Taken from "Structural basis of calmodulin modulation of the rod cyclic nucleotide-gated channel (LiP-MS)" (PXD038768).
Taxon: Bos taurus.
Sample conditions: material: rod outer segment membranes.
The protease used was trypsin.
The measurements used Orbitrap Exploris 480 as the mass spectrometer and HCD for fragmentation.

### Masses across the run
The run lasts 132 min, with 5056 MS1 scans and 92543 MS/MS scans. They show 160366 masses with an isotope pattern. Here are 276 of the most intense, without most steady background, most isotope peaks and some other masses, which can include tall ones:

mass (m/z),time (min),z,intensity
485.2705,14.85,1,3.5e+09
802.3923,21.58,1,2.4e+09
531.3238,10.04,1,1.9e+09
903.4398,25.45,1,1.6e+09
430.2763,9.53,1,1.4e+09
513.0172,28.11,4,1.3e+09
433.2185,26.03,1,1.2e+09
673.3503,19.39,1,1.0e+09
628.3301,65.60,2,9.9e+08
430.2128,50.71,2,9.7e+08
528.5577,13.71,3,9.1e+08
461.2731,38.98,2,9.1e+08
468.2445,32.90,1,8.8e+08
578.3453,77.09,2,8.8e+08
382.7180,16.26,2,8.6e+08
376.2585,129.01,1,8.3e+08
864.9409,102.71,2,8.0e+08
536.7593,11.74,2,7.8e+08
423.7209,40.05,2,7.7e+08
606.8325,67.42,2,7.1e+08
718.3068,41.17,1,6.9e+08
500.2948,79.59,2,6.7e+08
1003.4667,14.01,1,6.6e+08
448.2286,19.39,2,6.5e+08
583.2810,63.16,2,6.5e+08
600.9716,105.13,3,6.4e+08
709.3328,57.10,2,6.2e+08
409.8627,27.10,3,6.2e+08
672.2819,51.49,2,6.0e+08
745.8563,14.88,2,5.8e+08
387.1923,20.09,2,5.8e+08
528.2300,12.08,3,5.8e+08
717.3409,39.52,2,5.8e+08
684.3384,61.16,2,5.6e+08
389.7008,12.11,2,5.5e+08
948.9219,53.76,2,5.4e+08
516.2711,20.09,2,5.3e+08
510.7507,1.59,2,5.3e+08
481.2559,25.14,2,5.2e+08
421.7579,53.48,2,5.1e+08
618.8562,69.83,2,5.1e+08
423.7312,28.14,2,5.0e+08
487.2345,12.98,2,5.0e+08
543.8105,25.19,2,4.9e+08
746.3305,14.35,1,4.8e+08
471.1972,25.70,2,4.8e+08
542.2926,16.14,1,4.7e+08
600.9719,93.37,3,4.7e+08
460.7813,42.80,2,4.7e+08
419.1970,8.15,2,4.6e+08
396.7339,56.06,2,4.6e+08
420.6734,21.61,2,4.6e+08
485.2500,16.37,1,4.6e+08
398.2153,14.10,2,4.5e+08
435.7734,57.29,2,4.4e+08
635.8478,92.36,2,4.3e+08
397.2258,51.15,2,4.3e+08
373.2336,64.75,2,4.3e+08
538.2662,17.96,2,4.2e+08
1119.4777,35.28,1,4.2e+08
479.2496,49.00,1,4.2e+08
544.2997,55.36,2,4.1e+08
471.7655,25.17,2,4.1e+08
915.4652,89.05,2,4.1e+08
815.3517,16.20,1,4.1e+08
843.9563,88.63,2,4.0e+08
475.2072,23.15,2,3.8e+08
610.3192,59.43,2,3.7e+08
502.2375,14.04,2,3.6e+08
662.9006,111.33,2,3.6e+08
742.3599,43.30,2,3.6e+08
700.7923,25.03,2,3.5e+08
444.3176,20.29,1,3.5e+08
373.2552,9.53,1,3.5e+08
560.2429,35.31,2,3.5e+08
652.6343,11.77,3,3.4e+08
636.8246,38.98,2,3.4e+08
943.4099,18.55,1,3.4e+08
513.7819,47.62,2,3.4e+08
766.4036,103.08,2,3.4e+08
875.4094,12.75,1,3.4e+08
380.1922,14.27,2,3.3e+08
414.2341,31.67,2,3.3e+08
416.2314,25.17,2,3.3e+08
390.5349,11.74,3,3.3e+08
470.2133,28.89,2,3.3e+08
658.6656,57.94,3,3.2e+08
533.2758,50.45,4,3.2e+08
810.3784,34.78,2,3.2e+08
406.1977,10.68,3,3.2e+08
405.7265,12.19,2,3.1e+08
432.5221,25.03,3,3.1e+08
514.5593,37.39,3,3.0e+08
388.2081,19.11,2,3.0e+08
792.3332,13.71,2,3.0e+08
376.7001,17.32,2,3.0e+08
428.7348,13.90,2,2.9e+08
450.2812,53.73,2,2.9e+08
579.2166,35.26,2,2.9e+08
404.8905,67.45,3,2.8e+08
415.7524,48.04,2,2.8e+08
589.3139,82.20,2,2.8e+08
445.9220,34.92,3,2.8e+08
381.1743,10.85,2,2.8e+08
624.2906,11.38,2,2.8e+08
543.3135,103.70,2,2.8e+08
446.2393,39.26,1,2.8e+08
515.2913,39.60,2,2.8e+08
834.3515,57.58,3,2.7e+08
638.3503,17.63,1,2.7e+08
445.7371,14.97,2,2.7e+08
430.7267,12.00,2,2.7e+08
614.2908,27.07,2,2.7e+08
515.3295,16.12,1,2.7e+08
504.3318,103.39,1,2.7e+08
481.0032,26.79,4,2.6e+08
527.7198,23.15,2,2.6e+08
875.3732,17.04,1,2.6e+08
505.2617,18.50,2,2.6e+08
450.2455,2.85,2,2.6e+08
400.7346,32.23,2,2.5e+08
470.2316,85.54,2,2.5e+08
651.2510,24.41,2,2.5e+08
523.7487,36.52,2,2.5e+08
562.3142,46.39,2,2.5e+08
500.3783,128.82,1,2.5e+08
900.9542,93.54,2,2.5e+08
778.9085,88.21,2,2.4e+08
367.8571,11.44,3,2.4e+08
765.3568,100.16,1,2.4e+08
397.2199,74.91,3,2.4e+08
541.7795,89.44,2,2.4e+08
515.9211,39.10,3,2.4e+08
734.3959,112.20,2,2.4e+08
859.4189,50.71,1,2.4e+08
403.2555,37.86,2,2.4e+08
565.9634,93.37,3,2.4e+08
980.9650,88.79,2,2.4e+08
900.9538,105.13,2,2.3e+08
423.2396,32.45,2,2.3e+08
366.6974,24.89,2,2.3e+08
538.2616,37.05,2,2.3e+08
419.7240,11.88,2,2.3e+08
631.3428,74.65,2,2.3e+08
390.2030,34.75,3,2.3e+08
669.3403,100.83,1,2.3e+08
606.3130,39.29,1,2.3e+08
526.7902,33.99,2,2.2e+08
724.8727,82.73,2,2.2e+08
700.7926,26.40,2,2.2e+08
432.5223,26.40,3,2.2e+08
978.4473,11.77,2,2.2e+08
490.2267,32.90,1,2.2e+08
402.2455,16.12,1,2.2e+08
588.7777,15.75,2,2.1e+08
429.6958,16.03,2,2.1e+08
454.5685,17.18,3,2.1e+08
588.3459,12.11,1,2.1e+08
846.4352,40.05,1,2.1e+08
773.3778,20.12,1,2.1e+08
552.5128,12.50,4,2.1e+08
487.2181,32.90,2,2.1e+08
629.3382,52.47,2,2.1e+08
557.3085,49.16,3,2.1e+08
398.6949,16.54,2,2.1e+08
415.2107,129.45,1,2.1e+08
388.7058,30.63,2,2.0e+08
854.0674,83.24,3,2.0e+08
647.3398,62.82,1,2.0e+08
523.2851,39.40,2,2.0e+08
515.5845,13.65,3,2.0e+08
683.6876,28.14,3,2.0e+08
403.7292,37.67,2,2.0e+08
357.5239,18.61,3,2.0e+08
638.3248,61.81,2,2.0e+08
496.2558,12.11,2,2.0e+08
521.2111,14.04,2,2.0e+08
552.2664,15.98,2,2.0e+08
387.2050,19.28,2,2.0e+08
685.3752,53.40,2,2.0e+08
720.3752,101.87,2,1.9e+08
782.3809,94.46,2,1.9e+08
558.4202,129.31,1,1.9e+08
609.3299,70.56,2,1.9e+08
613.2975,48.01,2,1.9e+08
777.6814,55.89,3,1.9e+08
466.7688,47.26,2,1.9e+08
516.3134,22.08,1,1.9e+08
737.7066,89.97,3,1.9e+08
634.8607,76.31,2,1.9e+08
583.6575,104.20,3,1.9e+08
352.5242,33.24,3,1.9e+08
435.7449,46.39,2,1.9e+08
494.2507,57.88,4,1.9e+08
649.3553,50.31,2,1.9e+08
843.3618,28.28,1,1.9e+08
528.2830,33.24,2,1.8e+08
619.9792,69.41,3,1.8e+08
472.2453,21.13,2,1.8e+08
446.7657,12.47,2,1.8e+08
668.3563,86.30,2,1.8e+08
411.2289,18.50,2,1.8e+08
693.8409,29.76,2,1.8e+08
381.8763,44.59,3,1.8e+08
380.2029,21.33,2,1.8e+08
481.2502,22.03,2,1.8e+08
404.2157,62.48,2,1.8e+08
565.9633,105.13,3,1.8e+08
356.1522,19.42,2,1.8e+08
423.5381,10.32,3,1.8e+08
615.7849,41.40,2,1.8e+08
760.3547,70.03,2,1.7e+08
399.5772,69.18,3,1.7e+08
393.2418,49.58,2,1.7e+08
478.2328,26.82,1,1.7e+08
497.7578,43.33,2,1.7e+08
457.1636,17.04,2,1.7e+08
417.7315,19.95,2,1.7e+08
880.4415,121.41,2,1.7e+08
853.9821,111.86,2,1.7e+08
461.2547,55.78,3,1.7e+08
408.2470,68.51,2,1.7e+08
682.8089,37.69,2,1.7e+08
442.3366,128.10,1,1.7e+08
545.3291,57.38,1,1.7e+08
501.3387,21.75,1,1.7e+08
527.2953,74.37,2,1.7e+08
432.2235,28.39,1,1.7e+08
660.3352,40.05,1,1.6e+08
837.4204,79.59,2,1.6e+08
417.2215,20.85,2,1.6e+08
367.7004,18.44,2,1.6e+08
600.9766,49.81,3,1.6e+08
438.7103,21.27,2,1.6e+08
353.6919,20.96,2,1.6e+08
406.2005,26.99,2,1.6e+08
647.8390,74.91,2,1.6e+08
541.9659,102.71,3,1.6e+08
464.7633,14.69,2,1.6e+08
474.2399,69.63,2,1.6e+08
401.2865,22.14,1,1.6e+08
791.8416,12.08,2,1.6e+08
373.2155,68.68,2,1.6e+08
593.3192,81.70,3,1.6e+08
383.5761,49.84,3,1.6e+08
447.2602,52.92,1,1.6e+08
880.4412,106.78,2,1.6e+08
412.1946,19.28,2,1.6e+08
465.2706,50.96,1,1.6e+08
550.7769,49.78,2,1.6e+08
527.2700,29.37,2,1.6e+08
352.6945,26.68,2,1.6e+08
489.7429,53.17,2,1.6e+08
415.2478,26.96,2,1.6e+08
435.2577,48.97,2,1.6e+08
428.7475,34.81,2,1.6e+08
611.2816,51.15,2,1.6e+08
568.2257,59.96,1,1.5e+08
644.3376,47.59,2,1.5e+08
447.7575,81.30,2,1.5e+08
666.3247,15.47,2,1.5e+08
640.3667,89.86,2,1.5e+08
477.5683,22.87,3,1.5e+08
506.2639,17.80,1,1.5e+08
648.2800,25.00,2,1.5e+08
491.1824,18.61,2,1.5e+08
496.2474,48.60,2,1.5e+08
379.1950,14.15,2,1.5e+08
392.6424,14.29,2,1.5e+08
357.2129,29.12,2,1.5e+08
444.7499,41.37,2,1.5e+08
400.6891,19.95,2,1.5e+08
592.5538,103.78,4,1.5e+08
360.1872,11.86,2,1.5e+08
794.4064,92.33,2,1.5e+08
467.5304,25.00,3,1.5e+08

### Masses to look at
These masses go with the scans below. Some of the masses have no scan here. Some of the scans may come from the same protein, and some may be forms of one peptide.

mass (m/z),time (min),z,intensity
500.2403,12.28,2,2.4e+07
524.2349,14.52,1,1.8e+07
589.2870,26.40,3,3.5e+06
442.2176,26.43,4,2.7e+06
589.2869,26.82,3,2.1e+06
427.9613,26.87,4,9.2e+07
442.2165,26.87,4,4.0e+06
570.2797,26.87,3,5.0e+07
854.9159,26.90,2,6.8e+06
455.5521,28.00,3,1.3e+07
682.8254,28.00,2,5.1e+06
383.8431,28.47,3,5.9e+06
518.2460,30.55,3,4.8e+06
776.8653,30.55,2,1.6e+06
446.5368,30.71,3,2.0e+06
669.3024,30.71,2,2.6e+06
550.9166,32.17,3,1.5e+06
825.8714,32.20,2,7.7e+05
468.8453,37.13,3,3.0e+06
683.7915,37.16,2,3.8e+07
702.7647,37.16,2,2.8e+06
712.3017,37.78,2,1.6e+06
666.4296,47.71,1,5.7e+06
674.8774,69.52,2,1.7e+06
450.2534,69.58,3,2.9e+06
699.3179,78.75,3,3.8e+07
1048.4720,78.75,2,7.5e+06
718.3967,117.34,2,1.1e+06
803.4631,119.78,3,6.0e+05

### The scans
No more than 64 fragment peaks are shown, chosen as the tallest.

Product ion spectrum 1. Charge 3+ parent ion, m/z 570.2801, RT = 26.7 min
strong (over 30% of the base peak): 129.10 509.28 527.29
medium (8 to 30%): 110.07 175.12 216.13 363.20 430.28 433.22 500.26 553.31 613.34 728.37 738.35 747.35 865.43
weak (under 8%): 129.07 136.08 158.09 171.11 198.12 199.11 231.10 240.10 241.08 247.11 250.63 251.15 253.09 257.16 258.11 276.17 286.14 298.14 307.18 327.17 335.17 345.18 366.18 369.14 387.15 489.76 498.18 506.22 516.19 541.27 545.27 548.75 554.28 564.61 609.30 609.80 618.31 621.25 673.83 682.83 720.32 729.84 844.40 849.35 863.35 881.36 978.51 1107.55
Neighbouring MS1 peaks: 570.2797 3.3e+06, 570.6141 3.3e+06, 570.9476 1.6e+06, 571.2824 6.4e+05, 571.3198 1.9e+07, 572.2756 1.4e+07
Explained peaks: 175.12 = y1+, 276.17 = y2+, 363.20 = y3+, 500.26 = y4+, 250.63 = y4++, 613.34 = y5+, 307.18 = y5++, 728.37 = y6+, 865.43 = y7+, 433.22 = y7++, 978.51 = y8+, 489.76 = y8++, 1107.55 = y9+, 554.28 = y9++, 618.31 = y10++, 682.83 = y11++, 747.35 = y12++, 541.27 = y13+++, 216.13 = b2+, 345.18 = b3+, 844.40 = b7+, 548.75 = b9++, 673.83 = b11++, 158.09 = y1-NH3+, 545.27 = y9-H2O++, 609.30 = y10-H2O++, 609.80 = y10-NH3++, 738.35 = y12-H2O++, 198.12 = b2-H2O+, 199.11 = b2-NH3+, 327.17 = b3-H2O+, 564.61 = precursor-NH3+++, 240.10 = internal EQ-H2O, 251.15 = internal LH, 253.09 = internal HD, 258.11 = internal EQ, 366.18 = internal LHD, 369.14 = internal EEQ-H2O, 387.15 = internal EEQ, 516.19 = internal EEQE, 110.07 = immonium H
Best candidate: SKEEQELHDIHSTR
Estimated probability: 99%

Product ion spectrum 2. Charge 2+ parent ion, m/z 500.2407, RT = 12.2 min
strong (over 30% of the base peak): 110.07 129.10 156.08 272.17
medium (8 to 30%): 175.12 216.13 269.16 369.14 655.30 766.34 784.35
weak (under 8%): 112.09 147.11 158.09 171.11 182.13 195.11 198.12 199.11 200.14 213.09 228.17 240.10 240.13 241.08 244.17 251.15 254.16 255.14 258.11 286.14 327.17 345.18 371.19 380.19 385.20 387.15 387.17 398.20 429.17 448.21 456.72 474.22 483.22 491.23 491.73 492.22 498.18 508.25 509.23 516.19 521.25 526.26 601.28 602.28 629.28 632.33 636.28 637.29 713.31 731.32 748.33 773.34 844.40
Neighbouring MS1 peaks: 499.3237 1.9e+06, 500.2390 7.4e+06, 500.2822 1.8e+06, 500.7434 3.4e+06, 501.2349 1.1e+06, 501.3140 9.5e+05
Compared with scan 1, this peptide measures about 709.35 Da lighter. Shared peaks include scan 1's b2+, b3+ and b7+. Moved by the same mass: that scan's y7+ to 156.08 (y1+ here), y8+ to 269.16 (y2+ here), y9+ to 398.20 (y3+ here).
Explained peaks: 156.08 = y1+, 269.16 = y2+, 398.20 = y3+, 526.26 = y4+, 655.30 = y5+, 784.35 = y6+, 456.72 = y7++, 216.13 = b2+, 345.18 = b3+, 474.22 = b4+, 602.28 = b5+, 731.32 = b6+, 844.40 = b7+, 251.15 = y2-H2O+, 380.19 = y3-H2O+, 508.25 = y4-H2O+, 509.23 = y4-NH3+, 637.29 = y5-H2O+, 766.34 = y6-H2O+, 448.21 = y7-NH3++, 198.12 = b2-H2O+, 199.11 = b2-NH3+, 327.17 = b3-H2O+, 713.31 = b6-H2O+, 491.23 = precursor-H2O++, 491.73 = precursor-NH3++, 240.10 = internal EQ-H2O, 258.11 = internal EQ, 369.14 = internal EEQ-H2O, 371.19 = internal QEL, 387.15 = internal EEQ, 516.19 = internal EEQE, 110.07 = immonium H
Best candidate: SKEEQELH
Estimated probability: 99%

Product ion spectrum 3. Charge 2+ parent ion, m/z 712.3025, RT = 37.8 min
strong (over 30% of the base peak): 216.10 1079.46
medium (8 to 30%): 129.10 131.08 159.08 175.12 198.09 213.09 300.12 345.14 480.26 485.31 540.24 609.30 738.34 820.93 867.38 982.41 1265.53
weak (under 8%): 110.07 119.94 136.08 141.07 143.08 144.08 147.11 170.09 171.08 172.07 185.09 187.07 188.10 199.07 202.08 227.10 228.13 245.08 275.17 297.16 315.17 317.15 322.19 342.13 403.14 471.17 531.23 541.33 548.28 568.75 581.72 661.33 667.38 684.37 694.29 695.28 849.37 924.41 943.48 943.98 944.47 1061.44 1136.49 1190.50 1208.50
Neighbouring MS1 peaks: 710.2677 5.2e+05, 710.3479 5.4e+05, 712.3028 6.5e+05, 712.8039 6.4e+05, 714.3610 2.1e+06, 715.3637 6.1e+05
Explained peaks: 175.12 = y1+, 322.19 = y2+, 480.26 = y4+, 609.30 = y5+, 738.34 = y6+, 867.38 = y7+, 982.41 = y8+, 1079.46 = y9+, 540.24 = y9++, 1208.50 = y10+, 1265.53 = y11+, 159.08 = b1+, 216.10 = b2+, 345.14 = b3+, 849.37 = y7-H2O+, 1061.44 = y9-H2O+, 531.23 = y9-H2O++, 1190.50 = y10-H2O+, 198.09 = b2-H2O+, 131.08 = a1+, 188.10 = a2+, 317.15 = a3+, 185.09 = internal PD-CO, 187.07 = internal GE, 213.09 = internal PD, 227.10 = internal EP, 245.08 = internal DE, 342.13 = internal EPD, 471.17 = internal EPDE
Best candidate: (cam)-TGEPDEEEGTFR
Estimated probability: 85%

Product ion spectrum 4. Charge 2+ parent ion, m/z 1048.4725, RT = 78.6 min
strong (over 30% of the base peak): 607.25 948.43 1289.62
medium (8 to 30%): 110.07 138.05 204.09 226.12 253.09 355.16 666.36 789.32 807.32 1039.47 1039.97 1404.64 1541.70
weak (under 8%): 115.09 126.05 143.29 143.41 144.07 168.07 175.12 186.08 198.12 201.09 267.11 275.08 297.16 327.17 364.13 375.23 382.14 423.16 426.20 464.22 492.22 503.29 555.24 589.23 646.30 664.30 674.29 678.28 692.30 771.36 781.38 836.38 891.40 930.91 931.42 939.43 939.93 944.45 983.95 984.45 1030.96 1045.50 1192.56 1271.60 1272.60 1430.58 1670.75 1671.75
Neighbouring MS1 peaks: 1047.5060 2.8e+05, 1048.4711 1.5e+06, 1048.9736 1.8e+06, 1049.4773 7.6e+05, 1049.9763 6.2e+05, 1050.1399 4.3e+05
Explained peaks: 175.12 = y1+, 375.23 = y3+, 503.29 = y4+, 666.36 = y5+, 781.38 = y6+, 944.45 = y7+, 1045.50 = y8+, 1192.56 = y9+, 1289.62 = y10+, 1404.64 = y11+, 1541.70 = y12+, 771.36 = y12++, 1670.75 = y13+, 948.43 = y15++, 983.95 = y16++, 201.09 = b2+, 426.20 = b4+, 555.24 = b5+, 692.30 = b6+, 807.32 = b7+, 1430.58 = b12+, 1271.60 = y10-H2O+, 1272.60 = y10-NH3+, 891.40 = y14-NH3++, 939.43 = y15-H2O++, 674.29 = b6-H2O+, 789.32 = b7-H2O+, 664.30 = a6+, 1039.47 = precursor-H2O++, 1039.97 = precursor-NH3++, 198.12 = internal PQ-CO, 226.12 = internal PQ, 253.09 = internal HD, 267.11 = internal EH, 297.16 = internal APQ, 355.16 = internal PQE, 364.13 = internal EHD-H2O, 382.14 = internal EHD, 492.22 = internal PQEH, 607.25 = internal PQEHD, 110.07 = immonium H, 939.93 = y15-H2O++ isotope, 984.45 = y16++ isotope, 1671.75 = y13+ isotope
Best candidate: EAPQEHDPFTYDYQSLR
Estimated probability: 99%

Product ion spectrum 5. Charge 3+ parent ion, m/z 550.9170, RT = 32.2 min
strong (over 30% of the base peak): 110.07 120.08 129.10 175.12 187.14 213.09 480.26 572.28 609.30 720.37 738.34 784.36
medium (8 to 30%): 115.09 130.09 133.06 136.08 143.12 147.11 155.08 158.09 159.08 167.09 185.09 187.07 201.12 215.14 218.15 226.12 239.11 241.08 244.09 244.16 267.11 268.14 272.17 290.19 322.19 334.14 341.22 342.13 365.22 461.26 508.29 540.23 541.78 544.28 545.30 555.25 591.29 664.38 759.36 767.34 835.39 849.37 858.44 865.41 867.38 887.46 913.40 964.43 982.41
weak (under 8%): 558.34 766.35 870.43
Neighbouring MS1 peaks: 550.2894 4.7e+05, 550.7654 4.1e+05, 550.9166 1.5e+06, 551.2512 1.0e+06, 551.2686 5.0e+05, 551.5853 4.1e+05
Compared with scan 3, this peptide measures about 227.14 Da heavier. Recurring here: that scan's y1+, y2+, y4+, y5+, y6+, y7+, y8+ and y9++. Moved by the same mass: that scan's b3+ to 572.28 (b5+ here).
Explained peaks: 175.12 = y1+, 322.19 = y2+, 480.26 = y4+, 609.30 = y5+, 738.34 = y6+, 867.38 = y7+, 982.41 = y8+, 540.23 = y9++, 572.28 = b5+, 784.36 = b7+, 913.40 = b8+, 158.09 = y1-NH3+, 591.29 = y5-H2O+, 849.37 = y7-H2O+, 268.14 = b2-NH3+, 555.25 = b5-NH3+, 766.35 = b7-H2O+, 544.28 = a5+, 159.08 = internal TG, 185.09 = internal PD-CO, 187.07 = internal GE, 213.09 = internal PD, 342.13 = internal EPD, 120.08 = immonium F
Best candidate: QRTGEPDEEEGTFR
Estimated probability: 99%

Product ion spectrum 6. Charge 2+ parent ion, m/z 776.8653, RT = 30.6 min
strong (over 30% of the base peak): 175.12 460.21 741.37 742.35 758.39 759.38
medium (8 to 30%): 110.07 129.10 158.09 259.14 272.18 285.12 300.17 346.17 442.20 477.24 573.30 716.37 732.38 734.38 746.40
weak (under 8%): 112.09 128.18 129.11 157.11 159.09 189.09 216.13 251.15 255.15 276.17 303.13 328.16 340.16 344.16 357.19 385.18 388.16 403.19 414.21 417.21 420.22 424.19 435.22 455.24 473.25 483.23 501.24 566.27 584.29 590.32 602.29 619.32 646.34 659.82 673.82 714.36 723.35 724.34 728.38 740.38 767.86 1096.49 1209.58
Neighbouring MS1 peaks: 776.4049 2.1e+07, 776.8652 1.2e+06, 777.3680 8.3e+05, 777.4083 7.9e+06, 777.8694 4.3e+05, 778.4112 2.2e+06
Explained peaks: -
Best candidate: unknown

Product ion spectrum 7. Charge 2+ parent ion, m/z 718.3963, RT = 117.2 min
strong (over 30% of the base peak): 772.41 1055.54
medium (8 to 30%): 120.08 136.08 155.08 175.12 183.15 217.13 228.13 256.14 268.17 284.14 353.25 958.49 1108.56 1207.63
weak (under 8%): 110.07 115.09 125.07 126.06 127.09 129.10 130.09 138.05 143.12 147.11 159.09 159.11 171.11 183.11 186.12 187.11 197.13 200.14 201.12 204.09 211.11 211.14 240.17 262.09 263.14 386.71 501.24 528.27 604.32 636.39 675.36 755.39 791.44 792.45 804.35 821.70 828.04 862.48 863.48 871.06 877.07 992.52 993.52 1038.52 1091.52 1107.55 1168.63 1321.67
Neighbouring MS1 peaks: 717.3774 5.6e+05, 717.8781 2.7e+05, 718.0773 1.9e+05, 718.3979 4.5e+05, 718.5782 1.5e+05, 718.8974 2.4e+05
Explained peaks: 175.12 = y1+, 604.32 = y5+, 675.36 = y6+, 772.41 = y7+, 386.71 = y7++, 958.49 = y8+, 1055.54 = y9+, 528.27 = y9++, 1168.63 = y10+, 171.11 = b2+, 268.17 = b3+, 1038.52 = y9-NH3+, 143.12 = a2+, 240.17 = a3+, 127.09 = internal GP-CO, 155.08 = internal GP, 183.15 = internal PL-CO, 211.14 = internal PL, 256.14 = internal PW-CO, 284.14 = internal PW, 501.24 = internal PAGFQ, 120.08 = immonium F, 159.09 = immonium W
Best candidate: LGPLPWPAGFQPR
Estimated probability: 99%

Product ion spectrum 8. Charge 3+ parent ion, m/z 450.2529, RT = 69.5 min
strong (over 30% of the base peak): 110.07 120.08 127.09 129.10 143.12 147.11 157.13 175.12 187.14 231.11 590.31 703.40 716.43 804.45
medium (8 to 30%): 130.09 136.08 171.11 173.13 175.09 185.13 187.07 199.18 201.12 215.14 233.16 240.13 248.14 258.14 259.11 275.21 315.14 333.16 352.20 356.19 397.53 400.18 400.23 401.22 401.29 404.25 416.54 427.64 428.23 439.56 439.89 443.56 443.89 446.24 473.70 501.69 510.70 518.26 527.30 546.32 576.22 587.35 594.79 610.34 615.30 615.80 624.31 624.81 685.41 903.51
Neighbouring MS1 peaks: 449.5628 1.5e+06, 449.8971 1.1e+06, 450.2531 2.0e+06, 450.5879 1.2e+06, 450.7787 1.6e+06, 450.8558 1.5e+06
Explained peaks: 147.11 = y1+, 275.21 = y2+, 404.25 = y3+, 590.31 = y5+, 703.40 = y6+, 352.20 = y6++, 804.45 = y7+, 903.51 = y8+, 333.16 = b3+, 446.24 = b4+, 129.10 = y1-H2O+, 130.09 = y1-NH3+, 258.14 = y4-H2O++, 259.11 = b2-NH3+, 315.14 = b3-H2O+, 428.23 = b4-H2O+, 248.14 = a2+, 120.08 = immonium F
Best candidate: QFGIVTIGEEKK
Estimated probability: 99%

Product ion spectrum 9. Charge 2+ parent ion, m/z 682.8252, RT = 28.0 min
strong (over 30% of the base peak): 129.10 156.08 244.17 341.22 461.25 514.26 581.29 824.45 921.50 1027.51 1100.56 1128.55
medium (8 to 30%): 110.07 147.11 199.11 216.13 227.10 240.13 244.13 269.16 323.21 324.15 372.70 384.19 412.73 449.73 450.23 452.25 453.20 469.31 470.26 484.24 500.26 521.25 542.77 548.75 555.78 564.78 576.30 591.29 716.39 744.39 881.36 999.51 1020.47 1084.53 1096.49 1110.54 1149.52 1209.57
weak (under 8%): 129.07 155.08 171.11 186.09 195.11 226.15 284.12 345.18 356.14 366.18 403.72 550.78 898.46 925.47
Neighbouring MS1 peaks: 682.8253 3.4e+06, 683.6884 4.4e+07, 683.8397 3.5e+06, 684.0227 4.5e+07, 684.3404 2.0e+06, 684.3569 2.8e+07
Relative to scan 1, the neutral mass is about 344.18 Da lighter. Recurring here: that scan's b2+, b3+ and b9++. Shifted by that mass: scan 1's y4+ to 156.08 (y1+ here), y5+ to 269.16 (y2+ here), y6+ to 384.19 (y3+ here), y7+ to 521.25 (y4+ here).
Explained peaks: 156.08 = y1+, 269.16 = y2+, 384.19 = y3+, 521.25 = y4+, 1020.47 = y8+, 1149.52 = y9+, 216.13 = b2+, 345.18 = b3+, 1096.49 = b9+, 548.75 = b9++, 1209.57 = b10+, 366.18 = y3-H2O+, 199.11 = b2-NH3+, 110.07 = immonium H
Best candidate: SKEEQELHDIH
Estimated probability: 99%

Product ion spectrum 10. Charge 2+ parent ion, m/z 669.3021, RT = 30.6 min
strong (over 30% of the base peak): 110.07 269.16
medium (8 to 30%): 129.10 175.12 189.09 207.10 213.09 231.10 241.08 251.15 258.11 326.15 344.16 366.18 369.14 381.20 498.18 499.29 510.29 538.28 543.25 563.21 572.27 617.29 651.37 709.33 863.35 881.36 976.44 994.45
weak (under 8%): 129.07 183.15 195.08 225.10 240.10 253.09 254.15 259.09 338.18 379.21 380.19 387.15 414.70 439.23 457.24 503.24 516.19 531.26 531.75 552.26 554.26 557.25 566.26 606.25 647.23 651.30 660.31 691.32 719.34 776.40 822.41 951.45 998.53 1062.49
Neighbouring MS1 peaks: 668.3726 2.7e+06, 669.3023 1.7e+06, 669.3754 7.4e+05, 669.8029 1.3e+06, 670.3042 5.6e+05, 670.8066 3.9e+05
Explained peaks: 207.10 = y2+, 344.16 = y3+, 457.24 = y4+, 572.27 = y5+, 709.33 = y6+, 822.41 = y7+, 951.45 = y8+, 259.09 = b2+, 387.15 = b3+, 516.19 = b4+, 881.36 = b7+, 994.45 = b8+, 566.26 = b9++, 189.09 = y2-H2O+, 326.15 = y3-H2O+, 439.23 = y4-H2O+, 554.26 = y5-H2O+, 691.32 = y6-H2O+, 1062.49 = y9-NH3+, 531.26 = y9-H2O++, 531.75 = y9-NH3++, 241.08 = b2-H2O+, 369.14 = b3-H2O+, 498.18 = b4-H2O+, 863.35 = b7-H2O+, 976.44 = b8-H2O+, 557.25 = b9-H2O++, 231.10 = a2+, 225.10 = internal HS, 240.10 = internal EQ-H2O, 251.15 = internal LH, 253.09 = internal HD, 258.11 = internal EQ, 338.18 = internal IHS, 366.18 = internal LHD, 380.19 = internal ELH, 503.24 = internal HDIH, 110.07 = immonium H
Best candidate: EEQELHDIHST
Estimated probability: 99%

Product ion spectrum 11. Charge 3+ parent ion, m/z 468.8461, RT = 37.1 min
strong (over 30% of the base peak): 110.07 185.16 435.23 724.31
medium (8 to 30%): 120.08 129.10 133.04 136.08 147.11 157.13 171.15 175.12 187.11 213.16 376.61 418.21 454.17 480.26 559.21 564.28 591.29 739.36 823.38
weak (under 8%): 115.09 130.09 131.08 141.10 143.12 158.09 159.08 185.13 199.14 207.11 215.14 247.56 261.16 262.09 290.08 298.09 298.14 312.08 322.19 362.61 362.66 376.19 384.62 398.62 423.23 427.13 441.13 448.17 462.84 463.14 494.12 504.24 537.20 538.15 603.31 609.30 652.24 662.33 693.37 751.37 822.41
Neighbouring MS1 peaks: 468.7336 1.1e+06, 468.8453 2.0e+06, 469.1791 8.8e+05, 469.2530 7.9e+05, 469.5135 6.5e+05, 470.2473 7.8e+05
Against scan 3, this peptide measures about 19.07 Da lighter. Recurring here: that scan's y1+, y2+, y4+ and y5+.
Explained peaks: 175.12 = y1+, 322.19 = y2+, 423.23 = y3+, 480.26 = y4+, 609.30 = y5+, 559.21 = y9++, 652.24 = y11++, 159.08 = b2+, 158.09 = y1-NH3+, 591.29 = y5-H2O+, 131.08 = a2+, 462.84 = precursor-H2O+++, 120.08 = immonium F
Best candidate: TGEPDEEEGTFR plus a calcium ion in place of two protons (+37.947 Da), site not determined
Estimated probability: 90%

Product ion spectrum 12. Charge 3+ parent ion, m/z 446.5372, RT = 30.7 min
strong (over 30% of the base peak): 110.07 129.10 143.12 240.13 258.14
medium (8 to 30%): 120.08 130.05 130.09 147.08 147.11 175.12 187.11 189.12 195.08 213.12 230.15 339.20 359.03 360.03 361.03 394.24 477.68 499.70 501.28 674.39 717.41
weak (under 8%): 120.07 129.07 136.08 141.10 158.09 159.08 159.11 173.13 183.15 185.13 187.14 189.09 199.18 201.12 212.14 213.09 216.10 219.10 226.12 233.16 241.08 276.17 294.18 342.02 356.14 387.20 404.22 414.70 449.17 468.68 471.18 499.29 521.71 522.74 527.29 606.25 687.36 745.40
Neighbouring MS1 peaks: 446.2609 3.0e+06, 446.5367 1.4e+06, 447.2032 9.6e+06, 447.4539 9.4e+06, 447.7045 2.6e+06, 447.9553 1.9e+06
Explained peaks: 120.07 = y1+, 189.09 = y2-H2O+, 241.08 = b2-H2O+, 110.07 = immonium H
Best candidate: EEQELHDIHST
Estimated probability: 45%

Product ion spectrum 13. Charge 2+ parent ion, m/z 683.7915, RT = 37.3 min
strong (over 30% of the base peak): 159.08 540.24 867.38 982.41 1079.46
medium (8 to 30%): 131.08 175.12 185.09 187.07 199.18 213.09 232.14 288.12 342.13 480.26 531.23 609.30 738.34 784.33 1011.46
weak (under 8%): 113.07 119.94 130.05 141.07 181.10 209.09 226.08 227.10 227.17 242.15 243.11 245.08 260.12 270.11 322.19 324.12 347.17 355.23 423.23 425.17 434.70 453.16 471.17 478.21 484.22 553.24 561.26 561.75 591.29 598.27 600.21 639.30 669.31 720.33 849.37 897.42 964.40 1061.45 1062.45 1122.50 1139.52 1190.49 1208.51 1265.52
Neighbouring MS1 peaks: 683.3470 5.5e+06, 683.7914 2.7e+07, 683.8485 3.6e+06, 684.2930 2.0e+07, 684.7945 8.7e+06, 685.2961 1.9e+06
Against scan 3, this peptide measures about 57.02 Da lighter. Recurring here: scan 3's y5+, y6+, y7+, y8+, y9+, y9++, y10+ and y11+. Moved by the same mass: scan 3's b2+ to 159.08, b3+ to 288.12.
Explained peaks: 175.12 = y1+, 322.19 = y2+, 423.23 = y3+, 480.26 = y4+, 609.30 = y5+, 738.34 = y6+, 867.38 = y7+, 982.41 = y8+, 1079.46 = y9+, 540.24 = y9++, 1208.51 = y10+, 1265.52 = y11+, 159.08 = b2+, 288.12 = b3+, 591.29 = y5-H2O+, 720.33 = y6-H2O+, 849.37 = y7-H2O+, 964.40 = y8-H2O+, 1061.45 = y9-H2O+, 531.23 = y9-H2O++, 1190.49 = y10-H2O+, 141.07 = b2-H2O+, 270.11 = b3-H2O+, 131.08 = a2+, 260.12 = a3+, 185.09 = internal PD-CO, 187.07 = internal GE, 209.09 = internal EP-H2O, 213.09 = internal PD, 227.10 = internal EP, 245.08 = internal DE, 324.12 = internal EPD-H2O, 342.13 = internal EPD, 471.17 = internal EPDE, 600.21 = internal PDEEE, 1062.45 = y9-H2O+ isotope
Best candidate: TGEPDEEEGTFR
Estimated probability: 99%
Probable co-eluting peptide: LIQNLDANHDGR (2+), giving 227.17 = b2+, 232.14 = y2+, 347.17 = y3+, 355.23 = b3+, 484.22 = y4+, 598.27 = y5+, 669.31 = y6+, 784.33 = y7+, 897.42 = y8+, 1011.46 = y9+, 1139.52 = y10+

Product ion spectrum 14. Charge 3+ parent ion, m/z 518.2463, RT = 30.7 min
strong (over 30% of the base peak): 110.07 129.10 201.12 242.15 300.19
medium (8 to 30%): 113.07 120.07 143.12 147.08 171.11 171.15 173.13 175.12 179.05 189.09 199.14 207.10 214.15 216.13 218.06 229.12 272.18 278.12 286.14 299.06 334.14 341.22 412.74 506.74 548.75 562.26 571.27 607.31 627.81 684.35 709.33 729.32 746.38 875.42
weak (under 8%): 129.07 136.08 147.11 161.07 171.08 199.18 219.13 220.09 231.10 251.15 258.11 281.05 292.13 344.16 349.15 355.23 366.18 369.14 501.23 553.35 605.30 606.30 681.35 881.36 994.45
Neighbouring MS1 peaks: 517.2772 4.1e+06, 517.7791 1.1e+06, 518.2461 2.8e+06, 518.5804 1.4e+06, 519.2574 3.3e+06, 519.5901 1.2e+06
Against scan 1, the neutral mass is about 156.10 Da lighter. Shared peaks include scan 1's b2+ and b9++. Moved by the same mass: that scan's y2+ to 120.07 (y1+ here), y3+ to 207.10 (y2+ here), y4+ to 344.16 (y3+ here), y7+ to 709.33 (y6+ here).
Explained peaks: 120.07 = y1+, 207.10 = y2+, 344.16 = y3+, 709.33 = y6+, 216.13 = b2+, 548.75 = b9++, 605.30 = b10++, 189.09 = y2-H2O+, 110.07 = immonium H
Best candidate: SKEEQELHDIHST
Estimated probability: 70%

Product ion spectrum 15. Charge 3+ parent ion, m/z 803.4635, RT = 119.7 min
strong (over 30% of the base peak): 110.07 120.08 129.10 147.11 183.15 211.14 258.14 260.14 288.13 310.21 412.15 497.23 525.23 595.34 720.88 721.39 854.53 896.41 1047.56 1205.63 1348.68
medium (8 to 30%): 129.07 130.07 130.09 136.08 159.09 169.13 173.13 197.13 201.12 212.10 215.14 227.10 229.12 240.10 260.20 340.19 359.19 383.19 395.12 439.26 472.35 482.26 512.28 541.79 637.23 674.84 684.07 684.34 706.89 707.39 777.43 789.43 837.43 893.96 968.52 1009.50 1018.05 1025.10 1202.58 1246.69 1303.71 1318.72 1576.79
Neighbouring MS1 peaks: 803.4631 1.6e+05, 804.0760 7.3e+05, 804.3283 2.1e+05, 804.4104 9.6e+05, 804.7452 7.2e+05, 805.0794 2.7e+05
Explained peaks: 147.11 = y1+, 260.20 = y2+, 472.35 = y4+, 854.53 = y8+, 1025.10 = y19++, 258.14 = b3+, 359.19 = b4+, 1246.69 = b12+, 1303.71 = b13+, 720.88 = b14++, 777.43 = b15++, 968.52 = b19++, 1018.05 = b20++, 129.10 = y1-H2O+, 130.09 = y1-NH3+, 310.21 = internal IPV, 383.19 = internal PVAD, 482.26 = internal PVADV, 595.34 = internal PVADVL, 110.07 = immonium H, 721.39 = b14++ isotope
Best candidate: SGLTPLHLVAQEGHIPVADVLIK picked at isotope +1
Estimated probability: 90%

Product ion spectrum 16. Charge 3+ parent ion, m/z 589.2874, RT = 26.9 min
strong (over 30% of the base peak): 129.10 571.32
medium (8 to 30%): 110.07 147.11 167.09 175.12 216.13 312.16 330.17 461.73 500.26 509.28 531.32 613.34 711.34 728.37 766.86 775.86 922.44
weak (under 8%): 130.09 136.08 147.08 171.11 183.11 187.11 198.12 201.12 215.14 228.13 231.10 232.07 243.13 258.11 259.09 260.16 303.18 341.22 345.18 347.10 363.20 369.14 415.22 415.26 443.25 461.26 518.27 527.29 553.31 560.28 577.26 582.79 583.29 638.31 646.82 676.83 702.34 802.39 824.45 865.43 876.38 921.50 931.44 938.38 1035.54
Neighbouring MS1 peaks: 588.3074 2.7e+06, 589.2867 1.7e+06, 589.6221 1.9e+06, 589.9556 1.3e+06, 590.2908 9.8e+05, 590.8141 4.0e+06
Against scan 1, the neutral mass is about 57.02 Da heavier. Shared peaks include that scan's b2+, b3+, y1+, y3+, y4+, y5+ and y6+. Moved by the same mass, divided by the ion's charge: scan 1's b9++ to 577.26, b11++ to 702.34, y7+ to 922.44, y7++ to 461.73, y8+ to 1035.54.
Explained peaks: 175.12 = y1+, 363.20 = y3+, 500.26 = y4+, 613.34 = y5+, 728.37 = y6+, 922.44 = y7+, 461.73 = y7++, 1035.54 = y8+, 518.27 = y8++, 582.79 = y9++, 646.82 = y10++, 711.34 = y11++, 775.86 = y12++, 560.28 = y13+++, 216.13 = b2+, 345.18 = b3+, 577.26 = b9++, 702.34 = b11++, 638.31 = y10-NH3++, 766.86 = y12-H2O++, 198.12 = b2-H2O+, 110.07 = immonium H, 583.29 = y9++ isotope
Best candidate: SKEEQELH(cam)DIHSTR
Estimated probability: 90%

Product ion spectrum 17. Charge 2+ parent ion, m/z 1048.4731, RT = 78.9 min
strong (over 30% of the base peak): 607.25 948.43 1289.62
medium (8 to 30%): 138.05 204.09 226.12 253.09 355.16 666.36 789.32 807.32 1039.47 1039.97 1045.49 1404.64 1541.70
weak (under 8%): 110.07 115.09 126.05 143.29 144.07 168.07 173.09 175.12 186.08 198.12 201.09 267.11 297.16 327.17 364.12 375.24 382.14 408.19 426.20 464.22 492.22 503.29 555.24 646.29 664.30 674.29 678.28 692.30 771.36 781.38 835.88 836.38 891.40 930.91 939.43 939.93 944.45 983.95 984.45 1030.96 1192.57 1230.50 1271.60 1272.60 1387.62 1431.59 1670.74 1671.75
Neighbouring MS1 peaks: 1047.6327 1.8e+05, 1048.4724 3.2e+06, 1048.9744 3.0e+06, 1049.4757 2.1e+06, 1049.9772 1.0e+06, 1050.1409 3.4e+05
The same precursor as scan 4 and at about the same time. Recurring here: scan 4's y9+, y10+, y11+, y12+, y12++, y13+, y15++ and y16++.
Explained peaks: 175.12 = y1+, 375.24 = y3+, 503.29 = y4+, 666.36 = y5+, 781.38 = y6+, 944.45 = y7+, 1045.49 = y8+, 1192.57 = y9+, 1289.62 = y10+, 1404.64 = y11+, 1541.70 = y12+, 771.36 = y12++, 1670.74 = y13+, 835.88 = y13++, 948.43 = y15++, 983.95 = y16++, 201.09 = b2+, 426.20 = b4+, 555.24 = b5+, 692.30 = b6+, 807.32 = b7+, 1271.60 = y10-H2O+, 1272.60 = y10-NH3+, 1387.62 = y11-NH3+, 891.40 = y14-NH3++, 939.43 = y15-H2O++, 939.93 = y15-NH3++, 408.19 = b4-H2O+, 674.29 = b6-H2O+, 789.32 = b7-H2O+, 173.09 = a2+, 664.30 = a6+, 1039.47 = precursor-H2O++, 1039.97 = precursor-NH3++, 198.12 = internal PQ-CO, 226.12 = internal PQ, 253.09 = internal HD, 267.11 = internal EH, 297.16 = internal APQ, 355.16 = internal PQE, 364.12 = internal EHD-H2O, 382.14 = internal EHD, 492.22 = internal PQEH, 607.25 = internal PQEHD, 110.07 = immonium H, 836.38 = y13++ isotope, 984.45 = y16++ isotope, 1671.75 = y13+ isotope
Best candidate: EAPQEHDPFTYDYQSLR
Estimated probability: 99%

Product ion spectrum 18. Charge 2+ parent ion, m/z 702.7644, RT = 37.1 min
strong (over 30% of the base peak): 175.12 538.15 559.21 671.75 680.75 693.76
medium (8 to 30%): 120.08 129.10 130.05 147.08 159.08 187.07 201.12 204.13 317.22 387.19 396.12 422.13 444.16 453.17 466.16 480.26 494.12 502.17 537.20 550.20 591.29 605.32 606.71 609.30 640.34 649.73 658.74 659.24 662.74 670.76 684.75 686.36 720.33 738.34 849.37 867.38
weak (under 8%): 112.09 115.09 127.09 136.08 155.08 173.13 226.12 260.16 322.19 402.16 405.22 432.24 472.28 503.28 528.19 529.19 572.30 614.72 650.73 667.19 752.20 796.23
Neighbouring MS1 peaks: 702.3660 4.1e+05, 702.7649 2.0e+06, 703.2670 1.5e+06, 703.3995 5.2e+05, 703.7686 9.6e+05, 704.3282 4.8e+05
Same neutral mass as scan 11, at another charge and at about the same time. A modification may sit on another residue here, which would move the fragments between the two sites. Shared peaks include scan 11's b2+, y1+, y2+, y4+, y5+ and y9++.
Explained peaks: 175.12 = y1+, 322.19 = y2+, 480.26 = y4+, 609.30 = y5+, 738.34 = y6+, 867.38 = y7+, 559.21 = y9++, 159.08 = b2+, 538.15 = b5+, 667.19 = b6+, 796.23 = b7+, 405.22 = y3-H2O+, 591.29 = y5-H2O+, 720.33 = y6-H2O+, 849.37 = y7-H2O+, 502.17 = y8-NH3++, 550.20 = y9-H2O++, 614.72 = y10-H2O++, 693.76 = precursor-H2O++, 112.09 = immonium R-NH3, 120.08 = immonium F
Best candidate: TGEPDEEEGTFR plus a calcium ion in place of two protons (+37.947 Da), site not determined
Estimated probability: 90%

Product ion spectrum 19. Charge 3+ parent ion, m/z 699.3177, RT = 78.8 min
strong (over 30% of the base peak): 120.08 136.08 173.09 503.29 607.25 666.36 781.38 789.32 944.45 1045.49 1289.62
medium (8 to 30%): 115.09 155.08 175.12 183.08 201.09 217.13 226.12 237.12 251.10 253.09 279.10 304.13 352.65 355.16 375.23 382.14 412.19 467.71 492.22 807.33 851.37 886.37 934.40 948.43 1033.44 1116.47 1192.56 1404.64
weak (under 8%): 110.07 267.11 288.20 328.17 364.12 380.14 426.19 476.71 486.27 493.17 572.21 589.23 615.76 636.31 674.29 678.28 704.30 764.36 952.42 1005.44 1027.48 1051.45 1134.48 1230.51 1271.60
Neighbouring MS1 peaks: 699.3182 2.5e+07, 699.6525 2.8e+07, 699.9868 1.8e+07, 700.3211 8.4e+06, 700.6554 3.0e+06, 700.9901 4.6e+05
Same neutral mass as scan 17, in a different charge state and at about the same time. Shared peaks include scan 17's y5+, y6+, y7+, y8+, y9+, y10+, y11+ and y15++.
Explained peaks: 175.12 = y1+, 288.20 = y2+, 375.23 = y3+, 503.29 = y4+, 666.36 = y5+, 781.38 = y6+, 944.45 = y7+, 1045.49 = y8+, 1192.56 = y9+, 1289.62 = y10+, 1404.64 = y11+, 948.43 = y15++, 201.09 = b2+, 807.33 = b7+, 1051.45 = b9+, 486.27 = y4-NH3+, 764.36 = y6-NH3+, 1027.48 = y8-H2O+, 1271.60 = y10-H2O+, 636.31 = y10-H2O++, 183.08 = b2-H2O+, 674.29 = b6-H2O+, 789.32 = b7-H2O+, 886.37 = b8-H2O+, 1033.44 = b9-H2O+, 1134.48 = b10-H2O+, 952.42 = b16-H2O++, 173.09 = a2+, 226.12 = internal PQ, 251.10 = internal YD-CO, 253.09 = internal HD, 267.11 = internal EH, 279.10 = internal YD, 355.16 = internal PQE, 364.12 = internal EHD-H2O, 380.14 = internal TYD, 382.14 = internal EHD, 412.19 = internal FTY, 492.22 = internal PQEH, 607.25 = internal PQEHD, 704.30 = internal PQEHDP, 110.07 = immonium H, 120.08 = immonium F, 136.08 = immonium Y
Best candidate: EAPQEHDPFTYDYQSLR
Estimated probability: 99%

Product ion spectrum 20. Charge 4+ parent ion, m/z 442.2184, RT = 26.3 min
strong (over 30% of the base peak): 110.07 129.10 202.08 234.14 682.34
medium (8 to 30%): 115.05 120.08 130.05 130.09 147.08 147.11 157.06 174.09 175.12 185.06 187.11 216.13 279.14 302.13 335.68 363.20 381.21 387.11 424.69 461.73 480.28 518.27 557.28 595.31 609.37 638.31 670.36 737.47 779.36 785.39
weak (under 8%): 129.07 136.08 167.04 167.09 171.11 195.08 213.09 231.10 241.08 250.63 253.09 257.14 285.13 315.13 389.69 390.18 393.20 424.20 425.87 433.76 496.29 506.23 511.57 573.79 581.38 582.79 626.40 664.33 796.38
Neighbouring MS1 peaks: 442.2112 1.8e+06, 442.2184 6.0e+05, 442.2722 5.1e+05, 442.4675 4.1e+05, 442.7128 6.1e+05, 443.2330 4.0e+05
The same neutral mass as scan 16, in a different charge state. A modification may sit on another residue here, which would move the fragments between the two sites. Recurring here: scan 16's b2+, y1+, y3+, y7++, y8++ and y9++.
Explained peaks: 175.12 = y1+, 363.20 = y3+, 557.28 = y4+, 279.14 = y4++, 670.36 = y5+, 335.68 = y5++, 785.39 = y6+, 393.20 = y6++, 461.73 = y7++, 518.27 = y8++, 582.79 = y9++, 216.13 = b2+, 573.79 = y9-H2O++, 638.31 = y10-NH3++, 110.07 = immonium H
Best candidate: SKEEQELHDIH(cam)STR
Estimated probability: 90%

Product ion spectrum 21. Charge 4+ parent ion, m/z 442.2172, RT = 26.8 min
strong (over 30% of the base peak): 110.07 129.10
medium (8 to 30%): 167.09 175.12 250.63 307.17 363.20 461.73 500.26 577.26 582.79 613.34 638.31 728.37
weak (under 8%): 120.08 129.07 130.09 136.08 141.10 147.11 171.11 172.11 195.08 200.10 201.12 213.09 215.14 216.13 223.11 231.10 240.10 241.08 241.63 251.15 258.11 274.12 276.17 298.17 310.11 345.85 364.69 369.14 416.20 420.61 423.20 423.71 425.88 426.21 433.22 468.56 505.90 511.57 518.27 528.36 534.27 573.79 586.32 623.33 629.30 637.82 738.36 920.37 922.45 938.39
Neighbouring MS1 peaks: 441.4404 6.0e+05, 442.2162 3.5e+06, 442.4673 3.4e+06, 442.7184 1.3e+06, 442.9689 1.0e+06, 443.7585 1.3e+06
The same neutral mass as scan 16, in a different charge state and at about the same time. Recurring here: scan 16's y3+, y4+, y5+, y6+, y7+, y7++, y8++ and y9++.
Explained peaks: 175.12 = y1+, 276.17 = y2+, 363.20 = y3+, 500.26 = y4+, 250.63 = y4++, 613.34 = y5+, 307.17 = y5++, 728.37 = y6+, 364.69 = y6++, 922.45 = y7+, 461.73 = y7++, 518.27 = y8++, 345.85 = y8+++, 582.79 = y9++, 216.13 = b2+, 577.26 = b9++, 468.56 = b11+++, 241.63 = y4-H2O++, 298.17 = y5-H2O++, 573.79 = y9-H2O++, 637.82 = y10-H2O++, 638.31 = y10-NH3++, 240.10 = internal EQ-H2O, 251.15 = internal IH, 258.11 = internal EQ, 310.11 = internal H(cam)D, 423.20 = internal LH(cam)D, 110.07 = immonium H
Best candidate: SKEEQELH(cam)DIHSTR
Estimated probability: 90%

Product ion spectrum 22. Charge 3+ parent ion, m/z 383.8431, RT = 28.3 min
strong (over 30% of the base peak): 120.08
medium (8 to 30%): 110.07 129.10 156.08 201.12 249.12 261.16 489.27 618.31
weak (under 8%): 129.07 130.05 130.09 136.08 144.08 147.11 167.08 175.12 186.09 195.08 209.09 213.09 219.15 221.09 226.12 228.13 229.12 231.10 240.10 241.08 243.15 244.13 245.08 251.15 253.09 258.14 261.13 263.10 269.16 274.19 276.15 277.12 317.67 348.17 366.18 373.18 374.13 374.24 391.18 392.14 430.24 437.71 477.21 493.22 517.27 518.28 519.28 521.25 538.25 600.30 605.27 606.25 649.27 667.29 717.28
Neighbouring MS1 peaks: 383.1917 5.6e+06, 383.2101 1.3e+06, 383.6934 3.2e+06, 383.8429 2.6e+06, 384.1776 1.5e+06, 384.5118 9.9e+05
Relative to scan 10, the neutral mass is about 188.08 Da lighter. Moved by the same mass: scan 10's y3+ to 156.08 (y1+ here), y4+ to 269.16 (y2+ here), y6+ to 521.25 (y4+ here).
Explained peaks: 156.08 = y1+, 269.16 = y2+, 521.25 = y4+, 261.13 = y4++, 317.67 = y5++, 251.15 = y2-H2O+, 366.18 = y3-H2O+, 373.18 = y6-H2O++, 437.71 = y7-NH3++, 241.08 = b2-H2O+, 231.10 = a2+, 110.07 = immonium H
Best candidate: EEQELHDIH
Estimated probability: 95%

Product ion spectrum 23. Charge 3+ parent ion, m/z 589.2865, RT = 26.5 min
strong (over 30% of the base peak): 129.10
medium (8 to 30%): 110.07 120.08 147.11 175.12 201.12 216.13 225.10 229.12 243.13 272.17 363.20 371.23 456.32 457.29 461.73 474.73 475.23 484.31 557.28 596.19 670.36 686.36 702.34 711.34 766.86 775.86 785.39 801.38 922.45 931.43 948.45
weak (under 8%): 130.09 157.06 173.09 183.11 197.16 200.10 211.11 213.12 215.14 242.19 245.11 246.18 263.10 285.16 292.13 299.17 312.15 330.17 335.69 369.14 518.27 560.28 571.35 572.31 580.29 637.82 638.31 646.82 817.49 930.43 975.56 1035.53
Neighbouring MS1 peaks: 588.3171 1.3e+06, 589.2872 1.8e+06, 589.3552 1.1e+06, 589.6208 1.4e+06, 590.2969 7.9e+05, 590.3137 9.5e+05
Same neutral mass as scan 21, at another charge and at about the same time. A modification may sit on another residue here, which would move the fragments between the two sites. Recurring here: scan 21's b2+, y1+, y3+, y7+, y7++ and y8++.
Explained peaks: 175.12 = y1+, 363.20 = y3+, 557.28 = y4+, 670.36 = y5+, 335.69 = y5++, 785.39 = y6+, 922.45 = y7+, 461.73 = y7++, 1035.53 = y8+, 518.27 = y8++, 646.82 = y10++, 711.34 = y11++, 775.86 = y12++, 560.28 = y13+++, 216.13 = b2+, 173.09 = b3++, 702.34 = b11++, 637.82 = y10-H2O++, 638.31 = y10-NH3++, 766.86 = y12-H2O++, 110.07 = immonium H
Best candidate: SKEEQELHDIH(cam)STR
Estimated probability: 90%

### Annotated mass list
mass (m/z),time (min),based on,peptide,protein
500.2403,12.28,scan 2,SKEEQELH,GPM6A
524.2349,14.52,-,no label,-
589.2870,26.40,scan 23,SKEEQELHDIH(cam)STR,GPM6A
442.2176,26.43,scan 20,SKEEQELHDIH(cam)STR,GPM6A
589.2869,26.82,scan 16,SKEEQELH(cam)DIHSTR,GPM6A
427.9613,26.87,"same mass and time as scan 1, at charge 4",SKEEQELHDIHSTR,GPM6A
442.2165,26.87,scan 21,SKEEQELH(cam)DIHSTR,GPM6A
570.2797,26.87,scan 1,SKEEQELHDIHSTR,GPM6A
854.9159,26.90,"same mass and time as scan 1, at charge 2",SKEEQELHDIHSTR,GPM6A
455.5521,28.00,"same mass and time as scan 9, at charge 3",SKEEQELHDIH,GPM6A
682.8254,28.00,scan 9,SKEEQELHDIH,GPM6A
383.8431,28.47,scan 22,EEQELHDIH,GPM6A
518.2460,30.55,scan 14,SKEEQELHDIHST (uncertain),"GPM6A, if the peptide is right"
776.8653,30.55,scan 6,no label,-
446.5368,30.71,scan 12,EEQELHDIHST (only a guess),"GPM6A, if the peptide is right"
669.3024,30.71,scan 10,EEQELHDIHST,GPM6A
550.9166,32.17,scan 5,QRTGEPDEEEGTFR,FXYD1
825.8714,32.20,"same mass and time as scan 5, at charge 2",QRTGEPDEEEGTFR,FXYD1
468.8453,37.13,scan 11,"TGEPDEEEGTFR plus a calcium ion in place of two protons (+37.947 Da), site not determined",FXYD1
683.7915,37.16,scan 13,TGEPDEEEGTFR,FXYD1
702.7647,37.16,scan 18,TGEPDEEEGTFR + a calcium ion in place of two protons (+37.947 Da) (site open),FXYD1
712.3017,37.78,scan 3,(cam)-TGEPDEEEGTFR,FXYD1
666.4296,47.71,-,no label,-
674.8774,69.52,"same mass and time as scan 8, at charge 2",QFGIVTIGEEKK,GPM6A
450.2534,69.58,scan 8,QFGIVTIGEEKK,GPM6A
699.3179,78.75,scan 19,EAPQEHDPFTYDYQSLR,FXYD1
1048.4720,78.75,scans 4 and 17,EAPQEHDPFTYDYQSLR,FXYD1
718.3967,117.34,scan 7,LGPLPWPAGFQPR,LLGL1
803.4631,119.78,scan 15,SGLTPLHLVAQEGHIPVADVLIK picked at isotope +1,ANK1

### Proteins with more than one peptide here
- Scans 1, 2, 8, 9, 10, 16, 20, 21, 22 and 23: 6 peptides of Neuronal membrane glycoprotein M6-a (GPM6A, Q0VD07). These scans cover residues 179-190 and 256-269 of its 278 residues. Scans 12 and 14 may belong here too.
- Scans 3, 4, 5, 11, 13, 17, 18 and 19: 3 peptides of Phospholemman (FXYD1, Q3SZX0). These scans cover residues 21-37 and 68-81 of its 92 residues.